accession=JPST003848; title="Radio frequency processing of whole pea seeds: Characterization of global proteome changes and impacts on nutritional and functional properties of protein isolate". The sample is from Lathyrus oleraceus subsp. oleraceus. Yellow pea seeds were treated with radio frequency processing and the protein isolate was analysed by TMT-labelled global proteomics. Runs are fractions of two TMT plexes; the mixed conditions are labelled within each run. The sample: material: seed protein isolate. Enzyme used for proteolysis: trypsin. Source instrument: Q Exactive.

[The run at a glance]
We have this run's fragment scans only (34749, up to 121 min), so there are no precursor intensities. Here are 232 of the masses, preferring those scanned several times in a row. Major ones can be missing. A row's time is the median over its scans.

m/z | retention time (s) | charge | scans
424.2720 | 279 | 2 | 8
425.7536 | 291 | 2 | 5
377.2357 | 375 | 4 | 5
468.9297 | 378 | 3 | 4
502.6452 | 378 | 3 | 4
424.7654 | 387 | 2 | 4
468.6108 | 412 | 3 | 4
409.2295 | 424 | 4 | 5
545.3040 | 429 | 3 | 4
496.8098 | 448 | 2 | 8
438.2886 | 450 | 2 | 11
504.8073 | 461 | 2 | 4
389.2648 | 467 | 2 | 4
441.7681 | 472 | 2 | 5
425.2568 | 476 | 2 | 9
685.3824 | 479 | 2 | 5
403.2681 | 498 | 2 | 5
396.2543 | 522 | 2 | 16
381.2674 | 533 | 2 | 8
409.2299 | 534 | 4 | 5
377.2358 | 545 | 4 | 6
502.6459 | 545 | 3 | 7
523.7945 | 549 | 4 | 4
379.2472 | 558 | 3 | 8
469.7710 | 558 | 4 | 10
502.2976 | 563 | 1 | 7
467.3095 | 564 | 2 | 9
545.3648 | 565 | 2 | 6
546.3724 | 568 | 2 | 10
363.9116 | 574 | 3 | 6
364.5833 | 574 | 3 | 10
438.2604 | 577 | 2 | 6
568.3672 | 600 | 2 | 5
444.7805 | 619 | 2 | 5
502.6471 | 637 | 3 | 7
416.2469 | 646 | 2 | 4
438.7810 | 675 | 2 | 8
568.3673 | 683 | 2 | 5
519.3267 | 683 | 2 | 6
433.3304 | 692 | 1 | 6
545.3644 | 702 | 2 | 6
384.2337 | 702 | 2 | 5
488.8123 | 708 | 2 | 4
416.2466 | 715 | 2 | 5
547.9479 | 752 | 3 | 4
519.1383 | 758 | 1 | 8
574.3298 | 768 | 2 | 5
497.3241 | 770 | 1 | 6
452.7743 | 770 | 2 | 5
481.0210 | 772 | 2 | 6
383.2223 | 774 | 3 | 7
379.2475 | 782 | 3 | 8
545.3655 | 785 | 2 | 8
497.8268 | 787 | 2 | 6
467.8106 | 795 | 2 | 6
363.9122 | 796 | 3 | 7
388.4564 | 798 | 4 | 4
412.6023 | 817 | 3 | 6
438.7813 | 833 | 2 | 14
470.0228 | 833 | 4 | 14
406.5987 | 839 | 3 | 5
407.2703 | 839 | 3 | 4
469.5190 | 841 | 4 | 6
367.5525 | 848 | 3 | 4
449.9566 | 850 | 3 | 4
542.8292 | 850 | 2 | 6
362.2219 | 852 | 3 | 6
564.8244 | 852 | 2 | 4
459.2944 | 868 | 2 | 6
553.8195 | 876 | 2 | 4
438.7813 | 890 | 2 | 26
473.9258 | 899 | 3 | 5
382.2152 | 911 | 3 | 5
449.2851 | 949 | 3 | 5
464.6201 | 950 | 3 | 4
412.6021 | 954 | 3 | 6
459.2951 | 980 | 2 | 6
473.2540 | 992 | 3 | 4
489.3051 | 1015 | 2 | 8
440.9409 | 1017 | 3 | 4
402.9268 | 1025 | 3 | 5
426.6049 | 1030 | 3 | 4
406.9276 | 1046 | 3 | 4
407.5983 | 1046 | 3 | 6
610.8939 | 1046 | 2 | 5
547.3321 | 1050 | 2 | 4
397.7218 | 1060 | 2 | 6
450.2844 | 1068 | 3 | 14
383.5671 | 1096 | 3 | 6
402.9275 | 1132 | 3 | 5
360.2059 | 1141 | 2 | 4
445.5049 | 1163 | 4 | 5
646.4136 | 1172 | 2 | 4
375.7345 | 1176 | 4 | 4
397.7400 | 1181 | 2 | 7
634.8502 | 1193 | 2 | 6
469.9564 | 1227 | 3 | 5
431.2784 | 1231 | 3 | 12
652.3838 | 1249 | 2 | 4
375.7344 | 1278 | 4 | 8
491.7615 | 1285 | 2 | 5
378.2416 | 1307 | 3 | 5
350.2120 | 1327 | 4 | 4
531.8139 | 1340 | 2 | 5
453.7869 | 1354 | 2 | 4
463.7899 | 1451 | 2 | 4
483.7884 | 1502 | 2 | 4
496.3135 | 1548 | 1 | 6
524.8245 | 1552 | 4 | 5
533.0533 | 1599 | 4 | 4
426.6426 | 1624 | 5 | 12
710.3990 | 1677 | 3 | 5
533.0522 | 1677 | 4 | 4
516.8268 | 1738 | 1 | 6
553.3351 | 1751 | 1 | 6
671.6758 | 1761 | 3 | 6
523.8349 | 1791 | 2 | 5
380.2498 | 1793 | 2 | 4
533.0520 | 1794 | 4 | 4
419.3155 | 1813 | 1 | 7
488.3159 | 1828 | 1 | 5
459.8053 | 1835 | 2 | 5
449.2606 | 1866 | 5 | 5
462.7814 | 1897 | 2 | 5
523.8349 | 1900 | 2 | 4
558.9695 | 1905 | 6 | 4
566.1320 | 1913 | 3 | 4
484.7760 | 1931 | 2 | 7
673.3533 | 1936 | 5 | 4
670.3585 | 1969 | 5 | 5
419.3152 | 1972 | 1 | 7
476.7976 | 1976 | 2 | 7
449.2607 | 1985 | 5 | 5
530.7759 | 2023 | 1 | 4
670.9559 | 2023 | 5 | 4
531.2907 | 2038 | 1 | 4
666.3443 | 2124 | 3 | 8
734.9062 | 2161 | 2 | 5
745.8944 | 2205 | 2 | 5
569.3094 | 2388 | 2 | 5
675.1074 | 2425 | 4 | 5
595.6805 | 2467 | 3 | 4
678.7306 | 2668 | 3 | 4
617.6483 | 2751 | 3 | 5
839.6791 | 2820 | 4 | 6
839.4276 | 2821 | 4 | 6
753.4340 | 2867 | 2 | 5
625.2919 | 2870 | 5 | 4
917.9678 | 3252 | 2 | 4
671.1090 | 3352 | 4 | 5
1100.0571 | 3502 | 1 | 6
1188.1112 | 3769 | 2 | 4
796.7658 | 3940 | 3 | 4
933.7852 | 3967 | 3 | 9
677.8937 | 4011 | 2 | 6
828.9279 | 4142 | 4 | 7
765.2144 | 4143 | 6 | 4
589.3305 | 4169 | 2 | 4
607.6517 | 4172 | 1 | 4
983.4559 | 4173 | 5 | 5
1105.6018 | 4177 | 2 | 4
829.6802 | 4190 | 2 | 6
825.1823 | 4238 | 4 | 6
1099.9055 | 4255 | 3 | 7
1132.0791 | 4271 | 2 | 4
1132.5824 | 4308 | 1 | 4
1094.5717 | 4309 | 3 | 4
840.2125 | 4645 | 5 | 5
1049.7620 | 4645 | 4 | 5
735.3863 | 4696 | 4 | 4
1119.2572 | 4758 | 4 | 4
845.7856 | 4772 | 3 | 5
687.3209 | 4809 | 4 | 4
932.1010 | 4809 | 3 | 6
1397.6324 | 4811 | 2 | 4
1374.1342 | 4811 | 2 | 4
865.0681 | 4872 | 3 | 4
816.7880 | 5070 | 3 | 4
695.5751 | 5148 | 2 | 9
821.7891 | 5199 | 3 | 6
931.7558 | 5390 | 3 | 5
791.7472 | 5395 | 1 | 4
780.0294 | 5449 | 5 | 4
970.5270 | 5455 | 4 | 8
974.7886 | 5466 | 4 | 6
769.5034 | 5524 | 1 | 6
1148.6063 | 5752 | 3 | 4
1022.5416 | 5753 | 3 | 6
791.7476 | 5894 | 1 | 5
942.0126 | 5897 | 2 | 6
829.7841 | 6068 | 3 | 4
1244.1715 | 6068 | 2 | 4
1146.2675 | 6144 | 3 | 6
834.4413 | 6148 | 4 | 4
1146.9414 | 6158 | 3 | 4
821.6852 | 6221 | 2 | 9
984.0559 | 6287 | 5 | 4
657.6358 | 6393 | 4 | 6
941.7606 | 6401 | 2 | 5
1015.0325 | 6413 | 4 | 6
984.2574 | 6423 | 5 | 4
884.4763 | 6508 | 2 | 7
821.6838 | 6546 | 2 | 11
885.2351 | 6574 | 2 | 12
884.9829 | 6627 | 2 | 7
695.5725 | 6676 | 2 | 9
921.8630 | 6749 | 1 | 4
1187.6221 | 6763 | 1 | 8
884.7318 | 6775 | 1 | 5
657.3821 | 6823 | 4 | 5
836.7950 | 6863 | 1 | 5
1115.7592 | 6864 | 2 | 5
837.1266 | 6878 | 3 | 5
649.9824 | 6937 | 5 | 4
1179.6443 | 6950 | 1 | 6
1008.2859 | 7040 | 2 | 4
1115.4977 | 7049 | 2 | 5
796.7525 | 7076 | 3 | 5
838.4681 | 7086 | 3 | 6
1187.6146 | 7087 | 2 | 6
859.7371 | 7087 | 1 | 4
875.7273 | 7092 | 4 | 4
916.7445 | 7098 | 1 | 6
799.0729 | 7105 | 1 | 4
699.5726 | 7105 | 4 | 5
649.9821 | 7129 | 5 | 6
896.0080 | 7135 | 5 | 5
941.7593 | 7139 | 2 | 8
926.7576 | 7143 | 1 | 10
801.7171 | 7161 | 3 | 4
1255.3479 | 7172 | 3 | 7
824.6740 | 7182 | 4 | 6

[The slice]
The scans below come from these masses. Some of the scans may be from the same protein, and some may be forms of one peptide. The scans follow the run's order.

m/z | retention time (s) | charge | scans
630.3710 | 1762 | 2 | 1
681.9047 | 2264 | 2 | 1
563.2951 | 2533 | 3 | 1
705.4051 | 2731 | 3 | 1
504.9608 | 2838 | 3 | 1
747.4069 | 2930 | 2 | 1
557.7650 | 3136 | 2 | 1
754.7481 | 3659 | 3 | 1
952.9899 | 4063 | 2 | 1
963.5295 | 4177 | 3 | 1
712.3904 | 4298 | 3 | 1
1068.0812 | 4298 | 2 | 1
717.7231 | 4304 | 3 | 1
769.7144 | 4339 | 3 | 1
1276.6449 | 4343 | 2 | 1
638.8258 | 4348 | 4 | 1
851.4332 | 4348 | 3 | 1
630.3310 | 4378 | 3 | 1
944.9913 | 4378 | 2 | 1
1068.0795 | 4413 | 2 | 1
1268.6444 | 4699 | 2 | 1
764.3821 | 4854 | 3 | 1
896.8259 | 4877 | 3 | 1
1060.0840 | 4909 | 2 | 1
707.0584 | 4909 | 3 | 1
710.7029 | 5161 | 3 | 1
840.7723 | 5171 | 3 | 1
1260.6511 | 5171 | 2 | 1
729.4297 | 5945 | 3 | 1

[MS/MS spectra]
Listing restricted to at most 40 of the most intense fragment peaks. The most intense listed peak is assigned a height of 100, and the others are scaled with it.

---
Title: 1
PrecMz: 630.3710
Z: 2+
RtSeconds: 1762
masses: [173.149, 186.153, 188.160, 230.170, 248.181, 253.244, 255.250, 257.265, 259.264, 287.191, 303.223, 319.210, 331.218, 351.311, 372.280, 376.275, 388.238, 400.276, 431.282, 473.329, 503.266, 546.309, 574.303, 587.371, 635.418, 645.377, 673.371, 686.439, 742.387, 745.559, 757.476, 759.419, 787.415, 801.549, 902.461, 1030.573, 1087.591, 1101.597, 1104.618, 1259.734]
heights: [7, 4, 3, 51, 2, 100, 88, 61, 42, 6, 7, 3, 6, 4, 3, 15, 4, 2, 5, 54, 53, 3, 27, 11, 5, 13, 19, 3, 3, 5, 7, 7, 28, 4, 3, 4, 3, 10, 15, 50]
Possible identities: {"[+229.1629]-TGDAVNPK[+229.1629]": "almost certain"}
Source protein: RNA binding protein snu13 (KIW84_041349, A0A9D4XCE2)
Assigned peaks:
376.275 → y(1)
473.329 → y(2)
587.371 → y(3)
686.439 → y(4)
757.476 → y(5)
331.218 → b(1)
388.238 → b(2)
503.266 → b(3)
574.303 → b(4)
673.371 → b(5)
787.415 → b(6)
303.223 → a(1)
546.309 → a(4)
645.377 → a(5)
759.419 → a(6)
1259.734 → prec
230.170 → intact tag

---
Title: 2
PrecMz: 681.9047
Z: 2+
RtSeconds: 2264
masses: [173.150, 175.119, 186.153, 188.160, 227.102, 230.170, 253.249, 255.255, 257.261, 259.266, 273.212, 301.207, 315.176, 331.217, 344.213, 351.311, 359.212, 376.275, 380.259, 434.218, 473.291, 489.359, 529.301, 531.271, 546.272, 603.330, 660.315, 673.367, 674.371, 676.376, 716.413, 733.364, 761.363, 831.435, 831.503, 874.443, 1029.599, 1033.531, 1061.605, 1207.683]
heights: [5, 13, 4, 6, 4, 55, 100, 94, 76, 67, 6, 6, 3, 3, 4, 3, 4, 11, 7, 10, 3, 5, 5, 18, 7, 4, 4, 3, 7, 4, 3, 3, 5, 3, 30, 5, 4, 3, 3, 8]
Possible identities: {"[+229.1629]-NSDNTLIK[+229.1629]": "highly likely"}
Source protein: NAD-dependent epimerase/dehydratase domain-containing protein (KIW84_063948, A0A9D4WA96)
Assigned peaks:
376.275 → y(1)
489.359 → y(2)
344.213 → b(1)
546.272 → b(3)
660.315 → b(4)
761.363 → b(5)
874.443 → b(6)
733.364 → a(5)
230.170 → intact tag

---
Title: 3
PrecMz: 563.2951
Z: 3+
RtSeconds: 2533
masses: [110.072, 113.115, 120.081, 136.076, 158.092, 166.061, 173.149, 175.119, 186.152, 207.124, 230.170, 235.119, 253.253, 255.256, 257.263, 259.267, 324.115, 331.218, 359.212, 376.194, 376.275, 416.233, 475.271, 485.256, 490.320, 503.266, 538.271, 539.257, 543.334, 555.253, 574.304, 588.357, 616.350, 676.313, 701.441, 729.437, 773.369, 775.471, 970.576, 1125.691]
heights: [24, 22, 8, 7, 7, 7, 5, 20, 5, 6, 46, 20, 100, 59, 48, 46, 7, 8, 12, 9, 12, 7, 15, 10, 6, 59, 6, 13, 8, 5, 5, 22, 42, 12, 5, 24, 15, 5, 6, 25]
Possible identities: {"[+229.1629]-EGSLWLPHYNSR": "almost certain"}
Source protein: Provicilin (P02855)
Assigned peaks:
175.119 → y(1)
376.194 → y(3)
539.257 → y(4)
676.313 → y(5)
773.369 → y(6)
359.212 → b(1)
416.233 → b(2)
503.266 → b(3)
616.350 → b(4)
158.092 → y(1)-17
485.256 → b(3)-18
331.218 → a(1)
475.271 → a(3)
588.357 → a(4)
110.072 → imm. H
136.076 → imm. Y
230.170 → intact tag

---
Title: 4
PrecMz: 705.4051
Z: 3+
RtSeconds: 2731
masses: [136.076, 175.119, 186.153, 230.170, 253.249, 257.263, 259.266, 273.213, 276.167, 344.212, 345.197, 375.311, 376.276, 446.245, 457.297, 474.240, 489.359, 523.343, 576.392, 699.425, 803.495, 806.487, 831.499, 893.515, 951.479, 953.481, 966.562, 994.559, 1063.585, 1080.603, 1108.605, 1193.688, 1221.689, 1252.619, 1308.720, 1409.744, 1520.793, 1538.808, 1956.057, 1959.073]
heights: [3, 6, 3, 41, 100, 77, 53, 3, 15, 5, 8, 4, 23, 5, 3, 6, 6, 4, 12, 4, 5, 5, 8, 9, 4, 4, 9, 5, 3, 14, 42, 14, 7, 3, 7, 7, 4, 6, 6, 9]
Possible identities: {"[+229.1629]-DEK[+229.1629]YNISTESIK[+229.1629]": "almost certain"}
Source protein: Oil body-associated protein 2A (KIW84_015179, A0A9D5BQ22)
Assigned peaks:
376.276 → y(1)
489.359 → y(2)
576.392 → y(3)
806.487 → y(5)
893.515 → y(6)
345.197 → b(1)
474.240 → b(2)
831.499 → b(3)
994.559 → b(4)
1108.605 → b(5)
1221.689 → b(6)
1308.720 → b(7)
1538.808 → b(9)
344.212 → y(4)-18^2
1520.793 → b(9)-18
446.245 → a(2)
803.495 → a(3)
966.562 → a(4)
1080.603 → a(5)
1193.688 → a(6)
136.076 → imm. Y
230.170 → intact tag

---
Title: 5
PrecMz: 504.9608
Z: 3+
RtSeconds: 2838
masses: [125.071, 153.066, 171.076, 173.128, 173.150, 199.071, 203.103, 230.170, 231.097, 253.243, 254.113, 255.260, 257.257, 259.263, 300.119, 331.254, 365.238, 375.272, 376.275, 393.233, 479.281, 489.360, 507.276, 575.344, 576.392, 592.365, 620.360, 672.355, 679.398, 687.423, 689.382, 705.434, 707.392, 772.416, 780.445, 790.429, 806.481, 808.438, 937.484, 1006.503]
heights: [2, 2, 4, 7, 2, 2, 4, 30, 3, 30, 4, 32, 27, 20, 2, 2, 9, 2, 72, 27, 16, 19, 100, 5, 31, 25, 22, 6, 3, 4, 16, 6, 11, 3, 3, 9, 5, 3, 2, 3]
Relative to scan 4, the neutral mass is about 601.33 Da lighter. Shared peaks include scan 4's y(1), y(2), y(3) and y(5). Shifted by that mass: that scan's b(4) to 393.233 (b(1) here), b(5) to 507.276 (b(2) here), b(6) to 620.360 (b(3) here), b(7) to 707.392 (b(4) here), b(9) to 937.484 (b(6) here).
Possible identities: {"[+229.1629]-YNISTESIK[+229.1629]": "almost certain"}
Source protein: Oil body-associated protein 2A (KIW84_015179, A0A9D5BQ22)
Assigned peaks:
376.275 → y(1)
489.360 → y(2)
576.392 → y(3)
705.434 → y(4)
806.481 → y(5)
393.233 → b(1)
507.276 → b(2)
620.360 → b(3)
707.392 → b(4)
808.438 → b(5)
937.484 → b(6)
687.423 → y(4)-18
689.382 → b(4)-18
790.429 → b(5)-18
1006.503 → b(7)-18
365.238 → a(1)
479.281 → a(2)
592.365 → a(3)
679.398 → a(4)
780.445 → a(5)
203.103 → internal TE-28
231.097 → internal TE
230.170 → intact tag

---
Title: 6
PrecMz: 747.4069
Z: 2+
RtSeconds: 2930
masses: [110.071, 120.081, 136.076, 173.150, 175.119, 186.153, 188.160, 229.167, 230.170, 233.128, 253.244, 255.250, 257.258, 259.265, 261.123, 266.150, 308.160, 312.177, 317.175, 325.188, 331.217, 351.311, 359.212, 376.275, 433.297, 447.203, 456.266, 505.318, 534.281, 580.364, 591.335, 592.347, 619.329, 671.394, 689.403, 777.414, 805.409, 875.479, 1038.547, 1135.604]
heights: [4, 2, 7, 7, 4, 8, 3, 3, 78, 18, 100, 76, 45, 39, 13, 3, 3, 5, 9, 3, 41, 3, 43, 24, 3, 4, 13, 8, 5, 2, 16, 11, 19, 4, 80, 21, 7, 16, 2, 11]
Possible identities: {"[+229.1629]-EPYWPSEK[+229.1629]": "almost certain"}
Source protein: NAD-dependent epimerase/dehydratase domain-containing protein (KIW84_063948, A0A9D4WA96)
Assigned peaks:
376.275 → y(1)
505.318 → y(2)
592.347 → y(3)
689.403 → y(4)
875.479 → y(5)
1038.547 → y(6)
1135.604 → y(7)
359.212 → b(1)
456.266 → b(2)
619.329 → b(3)
805.409 → b(4)
671.394 → y(4)-18
331.217 → a(1)
591.335 → a(3)
777.414 → a(4)
447.203 → internal PYW
136.076 → imm. Y
230.170 → intact tag

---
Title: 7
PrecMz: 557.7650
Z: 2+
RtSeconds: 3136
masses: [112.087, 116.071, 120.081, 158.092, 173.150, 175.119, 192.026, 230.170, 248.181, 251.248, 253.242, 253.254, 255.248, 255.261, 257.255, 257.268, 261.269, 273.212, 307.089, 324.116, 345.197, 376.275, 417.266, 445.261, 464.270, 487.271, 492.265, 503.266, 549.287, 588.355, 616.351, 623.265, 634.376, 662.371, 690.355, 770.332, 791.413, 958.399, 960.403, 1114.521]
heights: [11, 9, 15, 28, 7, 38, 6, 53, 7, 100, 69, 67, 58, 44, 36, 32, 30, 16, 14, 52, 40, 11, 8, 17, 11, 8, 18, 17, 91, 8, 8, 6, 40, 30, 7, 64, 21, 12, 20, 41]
Possible identities: {"[+229.1629]-DFGIEC[+45.9877]R": "highly likely"}
Source protein: NAD-dependent epimerase/dehydratase domain-containing protein (KIW84_063948, A0A9D4WA96)
Assigned peaks:
175.119 → y(1)
324.116 → y(2)
623.265 → y(5)
770.332 → y(6)
345.197 → b(1)
492.265 → b(2)
549.287 → b(3)
662.371 → b(4)
791.413 → b(5)
158.092 → y(1)-17
307.089 → y(2)-17
464.270 → a(2)
634.376 → a(4)
1114.521 → prec
112.087 → imm. R-17
120.081 → imm. F
230.170 → intact tag

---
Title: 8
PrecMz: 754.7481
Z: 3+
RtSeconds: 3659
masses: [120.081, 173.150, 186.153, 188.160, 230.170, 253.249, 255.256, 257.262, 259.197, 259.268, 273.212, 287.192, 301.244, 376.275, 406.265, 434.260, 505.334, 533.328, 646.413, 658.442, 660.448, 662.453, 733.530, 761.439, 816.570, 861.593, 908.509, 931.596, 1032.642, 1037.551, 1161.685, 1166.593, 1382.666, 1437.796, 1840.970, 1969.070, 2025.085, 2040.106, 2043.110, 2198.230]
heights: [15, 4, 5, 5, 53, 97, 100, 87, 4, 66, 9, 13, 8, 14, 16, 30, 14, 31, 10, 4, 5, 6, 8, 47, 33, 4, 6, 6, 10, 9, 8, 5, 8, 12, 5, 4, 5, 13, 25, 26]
Possible identities: {"[+229.1629]-GFVIDFEETDM[+15.9949]K[+229.1629]K[+229.1629]": "almost certain"}
Source protein: Oil body-associated protein 2A (KIW84_015179, A0A9D5BQ22)
Assigned peaks:
376.275 → y(1)
733.530 → y(2)
287.192 → b(1)
434.260 → b(2)
533.328 → b(3)
646.413 → b(4)
761.439 → b(5)
908.509 → b(6)
1037.551 → b(7)
1166.593 → b(8)
1382.666 → b(10)
816.570 → y(3)-64
931.596 → y(4)-64
1032.642 → y(5)-64
1161.685 → y(6)-64
1437.796 → y(8)-64
259.197 → a(1)
406.265 → a(2)
505.334 → a(3)
120.081 → imm. F
230.170 → intact tag

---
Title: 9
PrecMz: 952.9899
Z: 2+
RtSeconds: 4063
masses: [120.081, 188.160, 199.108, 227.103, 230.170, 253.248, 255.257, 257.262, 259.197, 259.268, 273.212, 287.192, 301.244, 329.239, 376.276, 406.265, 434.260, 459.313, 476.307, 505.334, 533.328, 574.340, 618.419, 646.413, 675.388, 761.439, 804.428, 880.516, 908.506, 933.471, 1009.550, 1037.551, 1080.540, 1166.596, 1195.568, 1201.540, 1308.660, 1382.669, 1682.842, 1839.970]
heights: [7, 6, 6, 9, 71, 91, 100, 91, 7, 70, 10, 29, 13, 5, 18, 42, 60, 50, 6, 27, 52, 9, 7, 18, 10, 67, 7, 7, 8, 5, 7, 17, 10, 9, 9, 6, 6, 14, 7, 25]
Against scan 8, the neutral mass is about 357.26 Da lighter. The peaks in common include that scan's b(3), b(4), b(5), b(6), b(7), b(8), b(10) and y(1).
Possible identities: {"[+229.1629]-GFVIDFEETDM[+15.9949]K[+229.1629]": "almost certain"}
Source protein: Oil body-associated protein 2A (KIW84_015179, A0A9D5BQ22)
Assigned peaks:
376.276 → y(1)
287.192 → b(1)
434.260 → b(2)
533.328 → b(3)
646.413 → b(4)
761.439 → b(5)
908.506 → b(6)
1037.551 → b(7)
1166.596 → b(8)
1382.669 → b(10)
459.313 → y(2)-64
574.340 → y(3)-64
675.388 → y(4)-64
804.428 → y(5)-64
933.471 → y(6)-64
1080.540 → y(7)-64
1195.568 → y(8)-64
1308.660 → y(9)-64
259.197 → a(1)
406.265 → a(2)
505.334 → a(3)
618.419 → a(4)
880.516 → a(6)
1009.550 → a(7)
120.081 → imm. F
230.170 → intact tag

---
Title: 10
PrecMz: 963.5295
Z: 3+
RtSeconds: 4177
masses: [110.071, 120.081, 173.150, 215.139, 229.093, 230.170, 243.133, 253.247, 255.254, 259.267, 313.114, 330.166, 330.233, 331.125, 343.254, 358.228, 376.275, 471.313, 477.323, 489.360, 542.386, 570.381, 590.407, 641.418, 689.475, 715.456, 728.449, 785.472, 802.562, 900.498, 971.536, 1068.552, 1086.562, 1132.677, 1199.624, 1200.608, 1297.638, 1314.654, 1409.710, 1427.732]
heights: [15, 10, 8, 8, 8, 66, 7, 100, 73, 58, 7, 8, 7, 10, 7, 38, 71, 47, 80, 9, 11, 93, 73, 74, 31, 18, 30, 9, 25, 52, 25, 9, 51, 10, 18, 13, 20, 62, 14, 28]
Possible identities: {"[+229.1629]-QLVASGDADNNIELSGGSELVITK[+229.1629]": "almost certain"}
Source protein: Cytoplasmic 60S subunit biogenesis factor REI1 1 (KIW84_060892, A0A9D5A5X3)
Assigned peaks:
376.275 → y(1)
477.323 → y(2)
590.407 → y(3)
689.475 → y(4)
802.562 → y(5)
1132.677 → y(9)
358.228 → b(1)
471.313 → b(2)
570.381 → b(3)
641.418 → b(4)
728.449 → b(5)
785.472 → b(6)
900.498 → b(7)
971.536 → b(8)
1086.562 → b(9)
1200.608 → b(10)
1314.654 → b(11)
1427.732 → b(12)
1068.552 → b(9)-18
1409.710 → b(12)-18
330.233 → a(1)
542.386 → a(3)
215.139 → internal IT
229.093 → internal NN
243.133 → internal IE
330.166 → internal ELS
331.125 → internal ASGD
230.170 → intact tag

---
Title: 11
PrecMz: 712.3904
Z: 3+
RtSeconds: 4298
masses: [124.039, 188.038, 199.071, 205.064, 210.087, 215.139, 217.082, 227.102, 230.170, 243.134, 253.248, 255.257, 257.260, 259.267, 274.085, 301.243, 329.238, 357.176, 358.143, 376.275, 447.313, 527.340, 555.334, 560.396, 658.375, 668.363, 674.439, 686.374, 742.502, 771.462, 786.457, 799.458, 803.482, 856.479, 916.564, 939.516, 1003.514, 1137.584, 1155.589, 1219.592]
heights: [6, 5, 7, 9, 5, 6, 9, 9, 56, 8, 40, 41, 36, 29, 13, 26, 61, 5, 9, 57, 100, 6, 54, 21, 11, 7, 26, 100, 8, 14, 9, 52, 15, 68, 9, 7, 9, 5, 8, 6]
Possible identities: {"[+229.1629]-VPEMIGM[+15.9949]SELENLAK[+229.1629]": "almost certain"}
Source protein: Oil body-associated protein 2A (KIW84_015179, A0A9D5BQ22)
Assigned peaks:
376.275 → y(1)
447.313 → y(2)
560.396 → y(3)
674.439 → y(4)
803.482 → y(5)
916.564 → y(6)
329.238 → b(1)
555.334 → b(3)
686.374 → b(4)
799.458 → b(5)
856.479 → b(6)
1003.514 → b(7)
1219.592 → b(9)
786.457 → y(5)-17
668.363 → b(4)-18
939.516 → b(7)-64
1155.589 → b(9)-64
301.243 → a(1)
527.340 → a(3)
658.375 → a(4)
771.462 → a(5)
199.071 → internal SE-18
205.064 → internal GM[+15.9949]
215.139 → internal EL-28
217.082 → internal SE
227.102 → internal PE
243.134 → internal EL
357.176 → internal LEN
358.143 → internal PEM
230.170 → intact tag

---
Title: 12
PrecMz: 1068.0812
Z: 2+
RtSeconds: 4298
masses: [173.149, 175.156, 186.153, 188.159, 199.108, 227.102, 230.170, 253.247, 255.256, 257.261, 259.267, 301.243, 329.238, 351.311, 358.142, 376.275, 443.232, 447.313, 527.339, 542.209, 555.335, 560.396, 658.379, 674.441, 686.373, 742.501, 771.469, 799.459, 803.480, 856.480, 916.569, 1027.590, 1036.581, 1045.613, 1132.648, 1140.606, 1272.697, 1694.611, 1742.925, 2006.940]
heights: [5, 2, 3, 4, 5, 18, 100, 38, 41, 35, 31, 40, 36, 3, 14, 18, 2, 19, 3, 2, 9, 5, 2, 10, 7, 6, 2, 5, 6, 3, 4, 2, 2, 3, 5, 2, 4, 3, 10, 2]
The same neutral mass as scan 11, at another charge and at about the same time. Shared peaks include scan 11's b(5), b(6), y(1), y(2), y(3), y(4), y(5) and y(6).
Possible identities: {"[+229.1629]-VPEMIGM[+15.9949]SELENLAK[+229.1629]": "almost certain"}
Source protein: Oil body-associated protein 2A (KIW84_015179, A0A9D5BQ22)
Assigned peaks:
376.275 → y(1)
447.313 → y(2)
560.396 → y(3)
674.441 → y(4)
803.480 → y(5)
916.569 → y(6)
1045.613 → y(7)
1132.648 → y(8)
329.238 → b(1)
555.335 → b(3)
686.373 → b(4)
799.459 → b(5)
856.480 → b(6)
1027.590 → y(7)-18
1272.697 → y(10)-64
1742.925 → y(14)-64
301.243 → a(1)
527.339 → a(3)
658.379 → a(4)
771.469 → a(5)
358.142 → internal PEM
230.170 → intact tag

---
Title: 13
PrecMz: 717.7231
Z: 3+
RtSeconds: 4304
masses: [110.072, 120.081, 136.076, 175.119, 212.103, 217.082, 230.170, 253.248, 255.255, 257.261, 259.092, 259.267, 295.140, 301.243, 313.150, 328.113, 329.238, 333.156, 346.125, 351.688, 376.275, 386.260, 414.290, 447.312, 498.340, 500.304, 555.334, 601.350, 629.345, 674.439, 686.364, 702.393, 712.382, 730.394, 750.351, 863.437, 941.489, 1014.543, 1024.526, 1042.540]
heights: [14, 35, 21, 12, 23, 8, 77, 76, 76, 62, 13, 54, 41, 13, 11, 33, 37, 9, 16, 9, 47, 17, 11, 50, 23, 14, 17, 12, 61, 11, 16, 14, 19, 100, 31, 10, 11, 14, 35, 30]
Against scan 11, this peptide measures about 16.00 Da heavier. The peaks in common include that scan's b(1), b(3), y(1), y(2) and y(4).
Possible identities: {"[+229.1629]-VPEM[+15.9949]IGM[+15.9949]SELENLAK[+229.1629]": "highly likely"}
Source protein: Oil body-associated protein 2A (KIW84_015179, A0A9D5BQ22)
Assigned peaks:
376.275 → y(1)
447.312 → y(2)
674.439 → y(4)
863.437 → y(13)^2
329.238 → b(1)
555.334 → b(3)
1042.540 → b(8)-64
301.243 → a(1)
230.170 → intact tag

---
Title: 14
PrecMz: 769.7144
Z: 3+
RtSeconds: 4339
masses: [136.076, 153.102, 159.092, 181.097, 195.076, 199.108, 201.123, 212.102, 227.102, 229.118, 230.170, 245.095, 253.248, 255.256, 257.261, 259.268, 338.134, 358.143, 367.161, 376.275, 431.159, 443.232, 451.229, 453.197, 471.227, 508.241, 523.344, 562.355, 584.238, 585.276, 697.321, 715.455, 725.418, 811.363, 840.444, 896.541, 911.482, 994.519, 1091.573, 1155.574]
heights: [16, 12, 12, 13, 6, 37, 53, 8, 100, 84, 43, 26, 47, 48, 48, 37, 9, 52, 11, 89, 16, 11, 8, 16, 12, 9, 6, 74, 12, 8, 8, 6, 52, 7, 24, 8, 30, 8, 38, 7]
Possible identities: {"VEIPEPEMINPM[+15.9949]ADYWK[+229.1629]": "about even", "VEIPEPEM[+15.9949]INPMADYWK[+229.1629]": "less likely", "VEIPEPEMINP[+15.9949]MADYWK[+229.1629]": "less likely"}
Positional isomers that this scan does not fully resolve.
Source protein: Oil body-associated protein 2A (KIW84_015179, A0A9D5BQ22)
Assigned peaks under the best match:
376.275 → y(1)
562.355 → y(2)
725.418 → y(3)
840.444 → y(4)
911.482 → y(5)
1155.574 → y(7)
229.118 → b(2)
994.519 → y(6)-64
1091.573 → y(7)-64
201.123 → a(2)
358.143 → internal PEM
431.159 → internal PM[+15.9949]AD
453.197 → internal PEPE
471.227 → internal PEMI
584.238 → internal PEPEM
697.321 → internal PEPEMI
136.076 → imm. Y
159.092 → imm. W
230.170 → intact tag

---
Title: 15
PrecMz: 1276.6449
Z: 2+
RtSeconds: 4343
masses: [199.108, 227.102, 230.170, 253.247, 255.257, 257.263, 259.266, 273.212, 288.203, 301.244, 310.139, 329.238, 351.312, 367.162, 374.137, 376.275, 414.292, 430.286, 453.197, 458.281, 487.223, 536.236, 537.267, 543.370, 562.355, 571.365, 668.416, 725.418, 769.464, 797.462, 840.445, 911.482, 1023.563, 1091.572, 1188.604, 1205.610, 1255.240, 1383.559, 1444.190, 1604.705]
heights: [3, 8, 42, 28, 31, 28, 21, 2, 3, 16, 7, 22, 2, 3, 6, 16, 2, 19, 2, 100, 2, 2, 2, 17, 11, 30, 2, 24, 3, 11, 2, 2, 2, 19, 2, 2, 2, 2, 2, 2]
Possible identities: {"[+229.1629]-VEIPEPEM[+15.9949]INPM[+15.9949]ADYWK[+229.1629]": "almost certain"}
Source protein: Oil body-associated protein 2A (KIW84_015179, A0A9D5BQ22)
Assigned peaks:
376.275 → y(1)
562.355 → y(2)
725.418 → y(3)
840.445 → y(4)
911.482 → y(5)
329.238 → b(1)
458.281 → b(2)
571.365 → b(3)
668.416 → b(4)
797.462 → b(5)
1023.563 → b(7)
1091.572 → y(7)-64
1205.610 → y(8)-64
301.244 → a(1)
430.286 → a(2)
543.370 → a(3)
769.464 → a(5)
199.108 → internal PE-28
227.102 → internal PE
374.137 → internal PEM[+15.9949]
453.197 → internal PEPE
487.223 → internal PEM[+15.9949]I
230.170 → intact tag

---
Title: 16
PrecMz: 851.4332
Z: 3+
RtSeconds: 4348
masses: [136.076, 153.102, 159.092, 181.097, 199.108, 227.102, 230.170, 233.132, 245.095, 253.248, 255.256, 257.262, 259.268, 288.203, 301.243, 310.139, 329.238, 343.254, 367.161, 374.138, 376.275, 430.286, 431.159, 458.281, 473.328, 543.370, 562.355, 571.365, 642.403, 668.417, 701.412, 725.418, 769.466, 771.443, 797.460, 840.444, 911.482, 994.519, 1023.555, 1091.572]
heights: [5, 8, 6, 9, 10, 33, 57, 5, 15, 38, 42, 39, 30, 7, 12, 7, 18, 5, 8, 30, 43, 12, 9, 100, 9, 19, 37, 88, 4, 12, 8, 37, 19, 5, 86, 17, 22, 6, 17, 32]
Same neutral mass as scan 15, in a different charge state and at about the same time. The peaks in common include that scan's b(4), b(5), b(7), y(1), y(2), y(3), y(4) and y(5).
Possible identities: {"[+229.1629]-VEIPEPEM[+15.9949]INPM[+15.9949]ADYWK[+229.1629]": "almost certain"}
Source protein: Oil body-associated protein 2A (KIW84_015179, A0A9D5BQ22)
Assigned peaks:
376.275 → y(1)
562.355 → y(2)
725.418 → y(3)
840.444 → y(4)
911.482 → y(5)
329.238 → b(1)
458.281 → b(2)
571.365 → b(3)
668.417 → b(4)
797.460 → b(5)
1023.555 → b(7)
994.519 → y(6)-64
1091.572 → y(7)-64
301.243 → a(1)
430.286 → a(2)
543.370 → a(3)
769.466 → a(5)
199.108 → internal PE-28
227.102 → internal PE
245.095 → internal PM[+15.9949]
374.138 → internal PEM[+15.9949]
431.159 → internal PM[+15.9949]AD
136.076 → imm. Y
159.092 → imm. W
230.170 → intact tag

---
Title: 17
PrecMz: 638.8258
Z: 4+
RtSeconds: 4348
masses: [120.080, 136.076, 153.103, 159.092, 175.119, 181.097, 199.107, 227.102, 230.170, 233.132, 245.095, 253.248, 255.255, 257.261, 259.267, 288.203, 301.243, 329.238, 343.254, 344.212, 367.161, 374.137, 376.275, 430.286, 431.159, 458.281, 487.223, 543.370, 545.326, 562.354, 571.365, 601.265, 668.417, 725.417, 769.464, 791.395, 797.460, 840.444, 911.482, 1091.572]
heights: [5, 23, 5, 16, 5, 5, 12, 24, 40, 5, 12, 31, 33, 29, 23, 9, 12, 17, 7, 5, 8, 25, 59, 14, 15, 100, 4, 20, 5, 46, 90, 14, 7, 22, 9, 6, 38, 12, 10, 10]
Same neutral mass as scan 15, at another charge and at about the same time. Shared peaks include that scan's b(3), b(4), b(5), y(1), y(2), y(3), y(4) and y(5).
Possible identities: {"[+229.1629]-VEIPEPEM[+15.9949]INPM[+15.9949]ADYWK[+229.1629]": "almost certain"}
Source protein: Oil body-associated protein 2A (KIW84_015179, A0A9D5BQ22)
Assigned peaks:
376.275 → y(1)
562.354 → y(2)
725.417 → y(3)
840.444 → y(4)
911.482 → y(5)
329.238 → b(1)
458.281 → b(2)
571.365 → b(3)
668.417 → b(4)
797.460 → b(5)
545.326 → y(2)-17
1091.572 → y(7)-64
301.243 → a(1)
430.286 → a(2)
543.370 → a(3)
769.464 → a(5)
199.107 → internal PE-28
227.102 → internal PE
245.095 → internal PM[+15.9949]
374.137 → internal PEM[+15.9949]
431.159 → internal PM[+15.9949]AD
487.223 → internal PEM[+15.9949]I
601.265 → internal PEM[+15.9949]IN
136.076 → imm. Y
159.092 → imm. W
230.170 → intact tag

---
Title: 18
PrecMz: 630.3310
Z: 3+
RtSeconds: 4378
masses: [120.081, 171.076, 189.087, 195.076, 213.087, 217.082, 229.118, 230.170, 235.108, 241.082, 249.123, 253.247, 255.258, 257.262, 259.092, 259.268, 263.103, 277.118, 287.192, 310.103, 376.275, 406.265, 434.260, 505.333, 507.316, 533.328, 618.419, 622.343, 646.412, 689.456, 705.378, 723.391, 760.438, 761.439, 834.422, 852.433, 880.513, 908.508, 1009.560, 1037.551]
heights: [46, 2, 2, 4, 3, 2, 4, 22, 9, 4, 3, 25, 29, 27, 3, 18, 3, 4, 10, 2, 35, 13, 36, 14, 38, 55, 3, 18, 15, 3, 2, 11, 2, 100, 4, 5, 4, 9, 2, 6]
Against scan 9, this peptide measures about 15.99 Da lighter. The peaks in common include scan 9's b(1), b(2), b(3), b(4), b(5), b(6), b(7) and y(1).
Possible identities: {"[+229.1629]-GFVIDFEETDMK[+229.1629]": "almost certain"}
Source protein: Oil body-associated protein 2A (KIW84_015179, A0A9D5BQ22)
Assigned peaks:
376.275 → y(1)
507.316 → y(2)
622.343 → y(3)
723.391 → y(4)
852.433 → y(5)
287.192 → b(1)
434.260 → b(2)
533.328 → b(3)
646.412 → b(4)
761.439 → b(5)
908.508 → b(6)
1037.551 → b(7)
705.378 → y(4)-18
834.422 → y(5)-18
406.265 → a(2)
505.333 → a(3)
618.419 → a(4)
880.513 → a(6)
1009.560 → a(7)
189.087 → internal TD-28
217.082 → internal TD
229.118 → internal ID
235.108 → internal DF-28
241.082 → internal EE-18
249.123 → internal FE-28
259.092 → internal EE
263.103 → internal DF
277.118 → internal FE
120.081 → imm. F
230.170 → intact tag

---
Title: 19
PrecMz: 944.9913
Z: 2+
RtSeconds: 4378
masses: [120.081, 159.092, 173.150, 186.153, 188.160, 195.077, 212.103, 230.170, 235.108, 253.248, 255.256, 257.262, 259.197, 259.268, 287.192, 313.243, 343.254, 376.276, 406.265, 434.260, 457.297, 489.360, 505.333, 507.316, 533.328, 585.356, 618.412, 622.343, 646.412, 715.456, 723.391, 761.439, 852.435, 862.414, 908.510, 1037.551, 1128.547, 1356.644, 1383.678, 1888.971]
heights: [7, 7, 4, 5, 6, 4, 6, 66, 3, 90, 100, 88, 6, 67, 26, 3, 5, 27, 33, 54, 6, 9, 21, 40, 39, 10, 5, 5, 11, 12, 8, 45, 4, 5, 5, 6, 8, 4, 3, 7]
The same neutral mass as scan 18, in a different charge state and at about the same time. The peaks in common include scan 18's b(5), b(6), b(7), y(1), y(2), y(3), y(4) and y(5).
Possible identities: {"[+229.1629]-GFVIDFEETDMK[+229.1629]": "almost certain"}
Source protein: Oil body-associated protein 2A (KIW84_015179, A0A9D5BQ22)
Assigned peaks:
376.276 → y(1)
507.316 → y(2)
622.343 → y(3)
723.391 → y(4)
852.435 → y(5)
1128.547 → y(7)
1356.644 → y(9)
287.192 → b(1)
434.260 → b(2)
533.328 → b(3)
646.412 → b(4)
761.439 → b(5)
908.510 → b(6)
1037.551 → b(7)
259.197 → a(1)
406.265 → a(2)
505.333 → a(3)
1888.971 → prec
120.081 → imm. F
230.170 → intact tag

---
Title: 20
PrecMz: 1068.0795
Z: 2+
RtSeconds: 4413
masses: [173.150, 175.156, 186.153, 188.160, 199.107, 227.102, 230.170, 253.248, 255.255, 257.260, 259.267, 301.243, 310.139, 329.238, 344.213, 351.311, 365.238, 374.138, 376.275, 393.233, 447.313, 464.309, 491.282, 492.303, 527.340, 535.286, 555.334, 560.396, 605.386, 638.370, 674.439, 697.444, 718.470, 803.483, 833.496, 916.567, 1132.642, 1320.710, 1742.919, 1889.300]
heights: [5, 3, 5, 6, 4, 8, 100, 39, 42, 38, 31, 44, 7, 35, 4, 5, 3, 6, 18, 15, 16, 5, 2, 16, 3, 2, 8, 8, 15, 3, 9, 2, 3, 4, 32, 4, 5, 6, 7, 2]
The same precursor as scan 12, but 2 min later. A modification may sit on another residue here, which would move the fragments between the two sites. Recurring here: scan 12's b(3), y(1), y(2), y(3), y(4), y(5), y(6) and y(8).
Possible identities: {"[+229.1629]-VPEM[+15.9949]IGMSELENLAK[+229.1629]": "highly likely"}
Source protein: Oil body-associated protein 2A (KIW84_015179, A0A9D5BQ22)
Assigned peaks:
376.275 → y(1)
447.313 → y(2)
560.396 → y(3)
674.439 → y(4)
803.483 → y(5)
916.567 → y(6)
1132.642 → y(8)
1320.710 → y(10)
329.238 → b(1)
555.334 → b(3)
1742.919 → y(14)-64
638.370 → b(4)-64
301.243 → a(1)
527.340 → a(3)
374.138 → internal PEM[+15.9949]
230.170 → intact tag

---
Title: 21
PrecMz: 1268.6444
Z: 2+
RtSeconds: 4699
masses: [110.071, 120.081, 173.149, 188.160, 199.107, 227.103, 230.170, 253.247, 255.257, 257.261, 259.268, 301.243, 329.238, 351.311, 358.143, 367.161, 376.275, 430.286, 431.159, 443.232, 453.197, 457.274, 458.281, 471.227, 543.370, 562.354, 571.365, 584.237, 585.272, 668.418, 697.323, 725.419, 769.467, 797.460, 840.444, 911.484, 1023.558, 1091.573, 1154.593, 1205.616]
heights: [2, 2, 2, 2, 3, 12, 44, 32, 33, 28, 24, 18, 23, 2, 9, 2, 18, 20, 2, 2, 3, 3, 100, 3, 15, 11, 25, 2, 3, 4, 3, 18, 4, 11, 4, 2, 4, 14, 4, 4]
Relative to scan 17, this peptide measures about 16.00 Da lighter. Shared peaks include scan 17's b(3), b(4), b(5), y(1), y(2), y(3), y(4) and y(5).
Possible identities: {"[+229.1629]-VEIPEPEMINPM[+15.9949]ADYWK[+229.1629]": "highly likely"}
Source protein: Oil body-associated protein 2A (KIW84_015179, A0A9D5BQ22)
Assigned peaks:
376.275 → y(1)
562.354 → y(2)
725.419 → y(3)
840.444 → y(4)
911.484 → y(5)
329.238 → b(1)
458.281 → b(2)
571.365 → b(3)
668.418 → b(4)
797.460 → b(5)
1023.558 → b(7)
1154.593 → b(8)
1091.573 → y(7)-64
1205.616 → y(8)-64
301.243 → a(1)
430.286 → a(2)
543.370 → a(3)
769.467 → a(5)
199.107 → internal PE-28
227.103 → internal PE
358.143 → internal PEM
431.159 → internal PM[+15.9949]AD
453.197 → internal PEPE
471.227 → internal PEMI
584.237 → internal PEPEM
585.272 → internal PEMIN
697.323 → internal PEPEMI
230.170 → intact tag

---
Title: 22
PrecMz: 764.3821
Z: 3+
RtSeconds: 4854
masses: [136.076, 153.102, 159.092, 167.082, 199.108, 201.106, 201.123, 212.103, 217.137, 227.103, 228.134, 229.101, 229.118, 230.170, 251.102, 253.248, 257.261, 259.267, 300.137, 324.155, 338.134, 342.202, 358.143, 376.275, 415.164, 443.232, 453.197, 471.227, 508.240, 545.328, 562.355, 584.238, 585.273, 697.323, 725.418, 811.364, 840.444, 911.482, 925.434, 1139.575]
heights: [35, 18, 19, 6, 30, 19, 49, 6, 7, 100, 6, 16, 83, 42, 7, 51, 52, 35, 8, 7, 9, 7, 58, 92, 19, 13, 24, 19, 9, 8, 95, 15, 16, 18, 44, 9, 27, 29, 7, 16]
Relative to scan 21, this peptide measures about 245.15 Da lighter. The peaks in common include that scan's y(1), y(2), y(3), y(4) and y(5).
Possible identities: {"VEIPEPEMINPMADYWK[+229.1629]": "almost certain"}
Source protein: Oil body-associated protein 2A (KIW84_015179, A0A9D5BQ22)
Assigned peaks:
376.275 → y(1)
562.355 → y(2)
725.418 → y(3)
840.444 → y(4)
911.482 → y(5)
1139.575 → y(7)
229.118 → b(2)
342.202 → b(3)
925.434 → b(8)
545.328 → y(2)-17
201.123 → a(2)
199.108 → internal PE-28
201.106 → internal PM-28
212.103 → internal NP
227.103 → internal PE
228.134 → internal IN
229.101 → internal PM
300.137 → internal PMA
324.155 → internal PEP
358.143 → internal PEM
415.164 → internal PMAD
453.197 → internal PEPE
471.227 → internal PEMI
584.238 → internal PEPEM
585.273 → internal PEMIN
697.323 → internal PEPEMI
136.076 → imm. Y
159.092 → imm. W
230.170 → intact tag

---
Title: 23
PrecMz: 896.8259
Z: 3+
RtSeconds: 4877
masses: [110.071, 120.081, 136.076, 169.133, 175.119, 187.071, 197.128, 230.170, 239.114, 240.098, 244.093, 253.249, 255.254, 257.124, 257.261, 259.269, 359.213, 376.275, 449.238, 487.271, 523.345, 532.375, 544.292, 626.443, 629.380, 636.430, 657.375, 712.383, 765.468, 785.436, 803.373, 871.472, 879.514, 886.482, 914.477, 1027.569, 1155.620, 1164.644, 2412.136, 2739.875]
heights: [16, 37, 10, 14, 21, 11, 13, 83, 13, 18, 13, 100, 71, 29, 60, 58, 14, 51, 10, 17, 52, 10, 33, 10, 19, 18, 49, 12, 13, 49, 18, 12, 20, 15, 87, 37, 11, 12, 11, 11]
Possible identities: {"[+229.1629]-EQGIQEIQQQIGEVNEIFK[+229.1629]": "almost certain"}
Source protein: Syntaxin-22 (KIW84_043586, A0A9D5ARZ2)
Assigned peaks:
376.275 → y(1)
523.345 → y(2)
636.430 → y(3)
765.468 → y(4)
879.514 → y(5)
1164.644 → y(8)
359.213 → b(1)
487.271 → b(2)
544.292 → b(3)
657.375 → b(4)
785.436 → b(5)
914.477 → b(6)
1027.569 → b(7)
1155.620 → b(8)
629.380 → a(4)
886.482 → a(6)
187.071 → internal GE
244.093 → internal NE
257.124 → internal QQ
120.081 → imm. F
230.170 → intact tag

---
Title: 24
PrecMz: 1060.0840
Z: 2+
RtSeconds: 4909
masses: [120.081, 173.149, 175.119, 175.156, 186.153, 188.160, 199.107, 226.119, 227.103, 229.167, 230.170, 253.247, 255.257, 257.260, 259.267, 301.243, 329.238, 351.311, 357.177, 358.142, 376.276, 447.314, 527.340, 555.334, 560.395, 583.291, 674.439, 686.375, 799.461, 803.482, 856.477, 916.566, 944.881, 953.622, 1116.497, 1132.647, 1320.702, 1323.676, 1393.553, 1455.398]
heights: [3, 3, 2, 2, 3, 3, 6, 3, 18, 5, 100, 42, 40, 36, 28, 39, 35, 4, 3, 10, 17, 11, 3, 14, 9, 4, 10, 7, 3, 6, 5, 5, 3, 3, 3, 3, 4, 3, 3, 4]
Compared with scan 20, the neutral mass is about 15.99 Da lighter. Shared peaks include scan 20's y(1), y(2), y(3), y(4), y(5), y(6), y(8) and y(10).
Possible identities: {"[+229.1629]-VPEMIGMSELENLAK[+229.1629]": "almost certain"}
Source protein: Oil body-associated protein 2A (KIW84_015179, A0A9D5BQ22)
Assigned peaks:
376.276 → y(1)
447.314 → y(2)
560.395 → y(3)
674.439 → y(4)
803.482 → y(5)
916.566 → y(6)
1132.647 → y(8)
1320.702 → y(10)
329.238 → b(1)
555.334 → b(3)
686.375 → b(4)
799.461 → b(5)
856.477 → b(6)
301.243 → a(1)
527.340 → a(3)
357.177 → internal LEN
358.142 → internal PEM
230.170 → intact tag

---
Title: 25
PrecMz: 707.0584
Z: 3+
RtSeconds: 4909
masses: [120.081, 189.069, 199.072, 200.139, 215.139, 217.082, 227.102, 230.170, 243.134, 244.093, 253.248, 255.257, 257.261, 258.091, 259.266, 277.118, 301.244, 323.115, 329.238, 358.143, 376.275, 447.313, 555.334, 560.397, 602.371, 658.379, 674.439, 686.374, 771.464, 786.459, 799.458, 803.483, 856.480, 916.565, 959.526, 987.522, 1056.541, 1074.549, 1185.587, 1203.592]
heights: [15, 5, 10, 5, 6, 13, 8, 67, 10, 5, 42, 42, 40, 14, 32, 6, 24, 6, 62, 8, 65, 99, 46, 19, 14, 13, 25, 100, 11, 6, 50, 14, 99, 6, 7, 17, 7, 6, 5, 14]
The same neutral mass as scan 24, at another charge and at about the same time. The peaks in common include scan 24's b(5), b(6), y(1), y(2), y(3), y(4), y(5) and y(6).
Possible identities: {"[+229.1629]-VPEMIGMSELENLAK[+229.1629]": "almost certain"}
Source protein: Oil body-associated protein 2A (KIW84_015179, A0A9D5BQ22)
Assigned peaks:
376.275 → y(1)
447.313 → y(2)
560.397 → y(3)
674.439 → y(4)
803.483 → y(5)
916.565 → y(6)
329.238 → b(1)
555.334 → b(3)
686.374 → b(4)
799.458 → b(5)
856.480 → b(6)
987.522 → b(7)
1074.549 → b(8)
1203.592 → b(9)
786.459 → y(5)-17
1056.541 → b(8)-18
1185.587 → b(9)-18
301.244 → a(1)
658.379 → a(4)
771.464 → a(5)
959.526 → a(7)
189.069 → internal GM
199.072 → internal SE-18
215.139 → internal EL-28
217.082 → internal SE
227.102 → internal PE
243.134 → internal EL
244.093 → internal EN
358.143 → internal PEM
230.170 → intact tag

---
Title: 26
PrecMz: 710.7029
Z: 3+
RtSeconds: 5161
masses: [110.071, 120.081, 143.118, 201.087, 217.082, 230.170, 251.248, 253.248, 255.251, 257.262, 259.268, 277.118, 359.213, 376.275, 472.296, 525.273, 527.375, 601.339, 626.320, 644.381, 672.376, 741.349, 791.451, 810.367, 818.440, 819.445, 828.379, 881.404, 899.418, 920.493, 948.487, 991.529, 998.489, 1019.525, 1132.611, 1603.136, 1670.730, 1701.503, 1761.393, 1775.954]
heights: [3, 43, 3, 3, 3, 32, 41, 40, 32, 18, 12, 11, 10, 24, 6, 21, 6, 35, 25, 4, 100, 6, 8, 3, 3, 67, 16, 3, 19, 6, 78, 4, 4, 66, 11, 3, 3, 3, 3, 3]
Possible identities: {"[+229.1629]-ELEAFEALVASDTC[+45.9877]K[+229.1629]": "highly likely"}
Source protein: Peroxisomal fatty acid beta-oxidation multifunctional protein mfp2 (KIW84_014301, A0A9D5GZ09)
Assigned peaks:
376.275 → y(1)
525.273 → y(2)
626.320 → y(3)
741.349 → y(4)
828.379 → y(5)
899.418 → y(6)
998.489 → y(7)
359.213 → b(1)
472.296 → b(2)
601.339 → b(3)
672.376 → b(4)
819.445 → b(5)
948.487 → b(6)
1019.525 → b(7)
1132.611 → b(8)
810.367 → y(5)-18
881.404 → y(6)-18
644.381 → a(4)
791.451 → a(5)
920.493 → a(6)
991.529 → a(7)
201.087 → internal EA
217.082 → internal DT
277.118 → internal FE
120.081 → imm. F
230.170 → intact tag

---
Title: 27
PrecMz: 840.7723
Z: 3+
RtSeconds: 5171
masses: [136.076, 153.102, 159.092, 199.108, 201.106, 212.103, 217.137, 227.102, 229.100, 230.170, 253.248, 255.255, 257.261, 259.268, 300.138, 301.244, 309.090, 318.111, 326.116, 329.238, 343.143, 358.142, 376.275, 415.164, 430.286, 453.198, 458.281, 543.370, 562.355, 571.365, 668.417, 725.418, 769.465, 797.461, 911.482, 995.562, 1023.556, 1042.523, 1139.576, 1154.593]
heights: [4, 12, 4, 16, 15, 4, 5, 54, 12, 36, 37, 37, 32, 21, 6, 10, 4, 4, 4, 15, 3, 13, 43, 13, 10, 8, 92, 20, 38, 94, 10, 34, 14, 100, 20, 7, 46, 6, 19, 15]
Against scan 22, this peptide measures about 229.17 Da heavier. Shared peaks include scan 22's y(1), y(2), y(3), y(5) and y(7). Shifted by that mass: scan 22's b(2) to 458.281, b(3) to 571.365, b(8) to 1154.593.
Possible identities: {"[+229.1629]-VEIPEPEMINPMADYWK[+229.1629]": "almost certain"}
Source protein: Oil body-associated protein 2A (KIW84_015179, A0A9D5BQ22)
Assigned peaks:
376.275 → y(1)
562.355 → y(2)
725.418 → y(3)
911.482 → y(5)
1042.523 → y(6)
1139.576 → y(7)
329.238 → b(1)
458.281 → b(2)
571.365 → b(3)
668.417 → b(4)
797.461 → b(5)
1023.556 → b(7)
1154.593 → b(8)
301.244 → a(1)
430.286 → a(2)
543.370 → a(3)
769.465 → a(5)
995.562 → a(7)
199.108 → internal PE-28
201.106 → internal PM-28
212.103 → internal NP
227.102 → internal PE
229.100 → internal PM
300.138 → internal PMA
318.111 → internal MAD
343.143 → internal NPM
358.142 → internal PEM
415.164 → internal PMAD
453.198 → internal PEPE
136.076 → imm. Y
159.092 → imm. W
230.170 → intact tag

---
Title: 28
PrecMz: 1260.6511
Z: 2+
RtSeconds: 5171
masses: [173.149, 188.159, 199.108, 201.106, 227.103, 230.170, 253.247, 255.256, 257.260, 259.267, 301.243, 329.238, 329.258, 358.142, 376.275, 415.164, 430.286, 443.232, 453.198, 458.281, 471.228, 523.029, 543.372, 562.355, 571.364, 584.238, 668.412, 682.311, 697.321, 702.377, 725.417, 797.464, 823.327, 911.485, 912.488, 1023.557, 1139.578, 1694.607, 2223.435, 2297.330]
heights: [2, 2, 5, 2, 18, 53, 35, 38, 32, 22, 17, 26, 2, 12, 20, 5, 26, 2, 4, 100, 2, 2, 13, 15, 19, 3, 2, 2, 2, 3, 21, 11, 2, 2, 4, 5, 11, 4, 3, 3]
The same neutral mass as scan 27, in a different charge state and at about the same time. The peaks in common include that scan's b(4), b(5), b(7), y(1), y(2), y(3), y(5) and y(7).
Possible identities: {"[+229.1629]-VEIPEPEMINPMADYWK[+229.1629]": "almost certain"}
Source protein: Oil body-associated protein 2A (KIW84_015179, A0A9D5BQ22)
Assigned peaks:
376.275 → y(1)
562.355 → y(2)
725.417 → y(3)
911.485 → y(5)
1139.578 → y(7)
329.238 → b(1)
458.281 → b(2)
571.364 → b(3)
668.412 → b(4)
797.464 → b(5)
1023.557 → b(7)
301.243 → a(1)
430.286 → a(2)
543.372 → a(3)
199.108 → internal PE-28
227.103 → internal PE
358.142 → internal PEM
415.164 → internal PMAD
453.198 → internal PEPE
471.228 → internal PEMI
584.238 → internal PEPEM
697.321 → internal PEPEMI
230.170 → intact tag

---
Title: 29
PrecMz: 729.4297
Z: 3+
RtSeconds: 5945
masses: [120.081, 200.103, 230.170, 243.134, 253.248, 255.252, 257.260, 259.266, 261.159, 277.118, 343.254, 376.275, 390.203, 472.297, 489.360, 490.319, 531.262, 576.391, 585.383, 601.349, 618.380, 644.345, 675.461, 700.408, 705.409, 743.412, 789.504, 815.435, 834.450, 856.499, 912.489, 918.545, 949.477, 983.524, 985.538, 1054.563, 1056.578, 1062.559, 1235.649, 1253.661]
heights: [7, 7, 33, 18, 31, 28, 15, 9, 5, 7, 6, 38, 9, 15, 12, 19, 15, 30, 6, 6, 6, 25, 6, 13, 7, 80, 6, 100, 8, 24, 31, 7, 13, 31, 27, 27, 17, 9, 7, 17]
Possible identities: {"[+229.1629]-DADLVIEAVIENVSLK[+229.1629]": "almost certain"}
Source protein: Peroxisomal fatty acid beta-oxidation multifunctional protein mfp2 (KIW84_014301, A0A9D5GZ09)
Assigned peaks:
376.275 → y(1)
489.360 → y(2)
576.391 → y(3)
675.461 → y(4)
789.504 → y(5)
918.545 → y(6)
531.262 → b(3)
644.345 → b(4)
743.412 → b(5)
856.499 → b(6)
985.538 → b(7)
1056.578 → b(8)
230.170 → intact tag
Probably mixed in: [+229.1629]-IEIDDPAAQAIEFLVIDESQNK[+229.1629], charge 4, m/z 729.90; its peaks: b(2) 472.297, y(2) 490.319, b(3) 585.383, y(3) 618.380, b(4) 700.408, y(4) 705.409, b(5) 815.435, y(5) 834.450, b(6) 912.489, y(6) 949.477, b(7) 983.524, b(8) 1054.563, y(7) 1062.559, b(10) 1253.661

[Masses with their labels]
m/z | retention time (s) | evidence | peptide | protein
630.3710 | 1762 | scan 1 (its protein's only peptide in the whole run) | [+229.1629]-TGDAVNPK[+229.1629] | RNA binding protein snu13 (A0A9D4XCE2) (rests on one peptide)
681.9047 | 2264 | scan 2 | [+229.1629]-NSDNTLIK[+229.1629] | NAD-dependent epimerase/dehydratase domain-containing protein (A0A9D4WA96)
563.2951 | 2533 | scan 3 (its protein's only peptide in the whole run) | [+229.1629]-EGSLWLPHYNSR | Provicilin (P02855) (rests on one peptide)
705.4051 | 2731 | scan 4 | [+229.1629]-DEK[+229.1629]YNISTESIK[+229.1629] | Oil body-associated protein 2A (A0A9D5BQ22)
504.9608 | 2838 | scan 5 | [+229.1629]-YNISTESIK[+229.1629] | Oil body-associated protein 2A (A0A9D5BQ22)
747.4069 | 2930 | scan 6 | [+229.1629]-EPYWPSEK[+229.1629] | NAD-dependent epimerase/dehydratase domain-containing protein (A0A9D4WA96)
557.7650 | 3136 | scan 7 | [+229.1629]-DFGIEC[+45.9877]R | NAD-dependent epimerase/dehydratase domain-containing protein (A0A9D4WA96)
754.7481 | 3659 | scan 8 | [+229.1629]-GFVIDFEETDM[+15.9949]K[+229.1629]K[+229.1629] | Oil body-associated protein 2A (A0A9D5BQ22)
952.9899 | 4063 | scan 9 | [+229.1629]-GFVIDFEETDM[+15.9949]K[+229.1629] | Oil body-associated protein 2A (A0A9D5BQ22)
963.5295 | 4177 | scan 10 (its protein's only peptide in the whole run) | [+229.1629]-QLVASGDADNNIELSGGSELVITK[+229.1629] | Cytoplasmic 60S subunit biogenesis factor REI1 1 (A0A9D5A5X3) (rests on one peptide)
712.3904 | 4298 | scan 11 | [+229.1629]-VPEMIGM[+15.9949]SELENLAK[+229.1629] | Oil body-associated protein 2A (A0A9D5BQ22)
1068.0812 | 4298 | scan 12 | [+229.1629]-VPEMIGM[+15.9949]SELENLAK[+229.1629] | Oil body-associated protein 2A (A0A9D5BQ22)
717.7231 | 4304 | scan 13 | [+229.1629]-VPEM[+15.9949]IGM[+15.9949]SELENLAK[+229.1629] | Oil body-associated protein 2A (A0A9D5BQ22)
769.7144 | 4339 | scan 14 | VEIPEPEMINPM[+15.9949]ADYWK[+229.1629] (site uncertain) | Oil body-associated protein 2A (A0A9D5BQ22)
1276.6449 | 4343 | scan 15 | [+229.1629]-VEIPEPEM[+15.9949]INPM[+15.9949]ADYWK[+229.1629] | Oil body-associated protein 2A (A0A9D5BQ22)
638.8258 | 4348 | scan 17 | [+229.1629]-VEIPEPEM[+15.9949]INPM[+15.9949]ADYWK[+229.1629] | Oil body-associated protein 2A (A0A9D5BQ22)
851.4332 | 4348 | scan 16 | [+229.1629]-VEIPEPEM[+15.9949]INPM[+15.9949]ADYWK[+229.1629] | Oil body-associated protein 2A (A0A9D5BQ22)
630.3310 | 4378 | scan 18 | [+229.1629]-GFVIDFEETDMK[+229.1629] | Oil body-associated protein 2A (A0A9D5BQ22)
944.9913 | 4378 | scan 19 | [+229.1629]-GFVIDFEETDMK[+229.1629] | Oil body-associated protein 2A (A0A9D5BQ22)
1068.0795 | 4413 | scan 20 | [+229.1629]-VPEM[+15.9949]IGMSELENLAK[+229.1629] | Oil body-associated protein 2A (A0A9D5BQ22)
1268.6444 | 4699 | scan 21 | [+229.1629]-VEIPEPEMINPM[+15.9949]ADYWK[+229.1629] | Oil body-associated protein 2A (A0A9D5BQ22)
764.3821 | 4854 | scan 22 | VEIPEPEMINPMADYWK[+229.1629] | Oil body-associated protein 2A (A0A9D5BQ22)
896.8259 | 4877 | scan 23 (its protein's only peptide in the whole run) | [+229.1629]-EQGIQEIQQQIGEVNEIFK[+229.1629] | Syntaxin-22 (A0A9D5ARZ2) (rests on one peptide)
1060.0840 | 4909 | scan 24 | [+229.1629]-VPEMIGMSELENLAK[+229.1629] | Oil body-associated protein 2A (A0A9D5BQ22)
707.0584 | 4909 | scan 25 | [+229.1629]-VPEMIGMSELENLAK[+229.1629] | Oil body-associated protein 2A (A0A9D5BQ22)
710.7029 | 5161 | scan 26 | [+229.1629]-ELEAFEALVASDTC[+45.9877]K[+229.1629] | Peroxisomal fatty acid beta-oxidation multifunctional protein mfp2 (A0A9D5GZ09)
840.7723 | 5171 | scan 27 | [+229.1629]-VEIPEPEMINPMADYWK[+229.1629] | Oil body-associated protein 2A (A0A9D5BQ22)
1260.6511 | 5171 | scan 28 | [+229.1629]-VEIPEPEMINPMADYWK[+229.1629] | Oil body-associated protein 2A (A0A9D5BQ22)
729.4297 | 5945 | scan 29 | [+229.1629]-DADLVIEAVIENVSLK[+229.1629] | Peroxisomal fatty acid beta-oxidation multifunctional protein mfp2 (A0A9D5GZ09)

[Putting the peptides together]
- Scans 2, 6 and 7: 3 peptides of NAD-dependent epimerase/dehydratase domain-containing protein (KIW84_063948, A0A9D4WA96). These scans cover residues 191-198, 362-368 and 478-485 of its 551 residues.
- Scans 4, 5, 8, 9, 11, 12, 13, 14, 15, 16, 17, 18, 19, 20, 21, 22, 24, 25, 27 and 28: 6 peptides of Oil body-associated protein 2A (KIW84_015179, A0A9D5BQ22). These scans cover residues 134-148, 193-204, 208-224 and 229-241 of its 246 residues.
- Scans 26 and 29: 2 peptides of Peroxisomal fatty acid beta-oxidation multifunctional protein mfp2 (KIW84_014301, A0A9D5GZ09). These scans cover residues 267-281 and 388-403 of its 722 residues.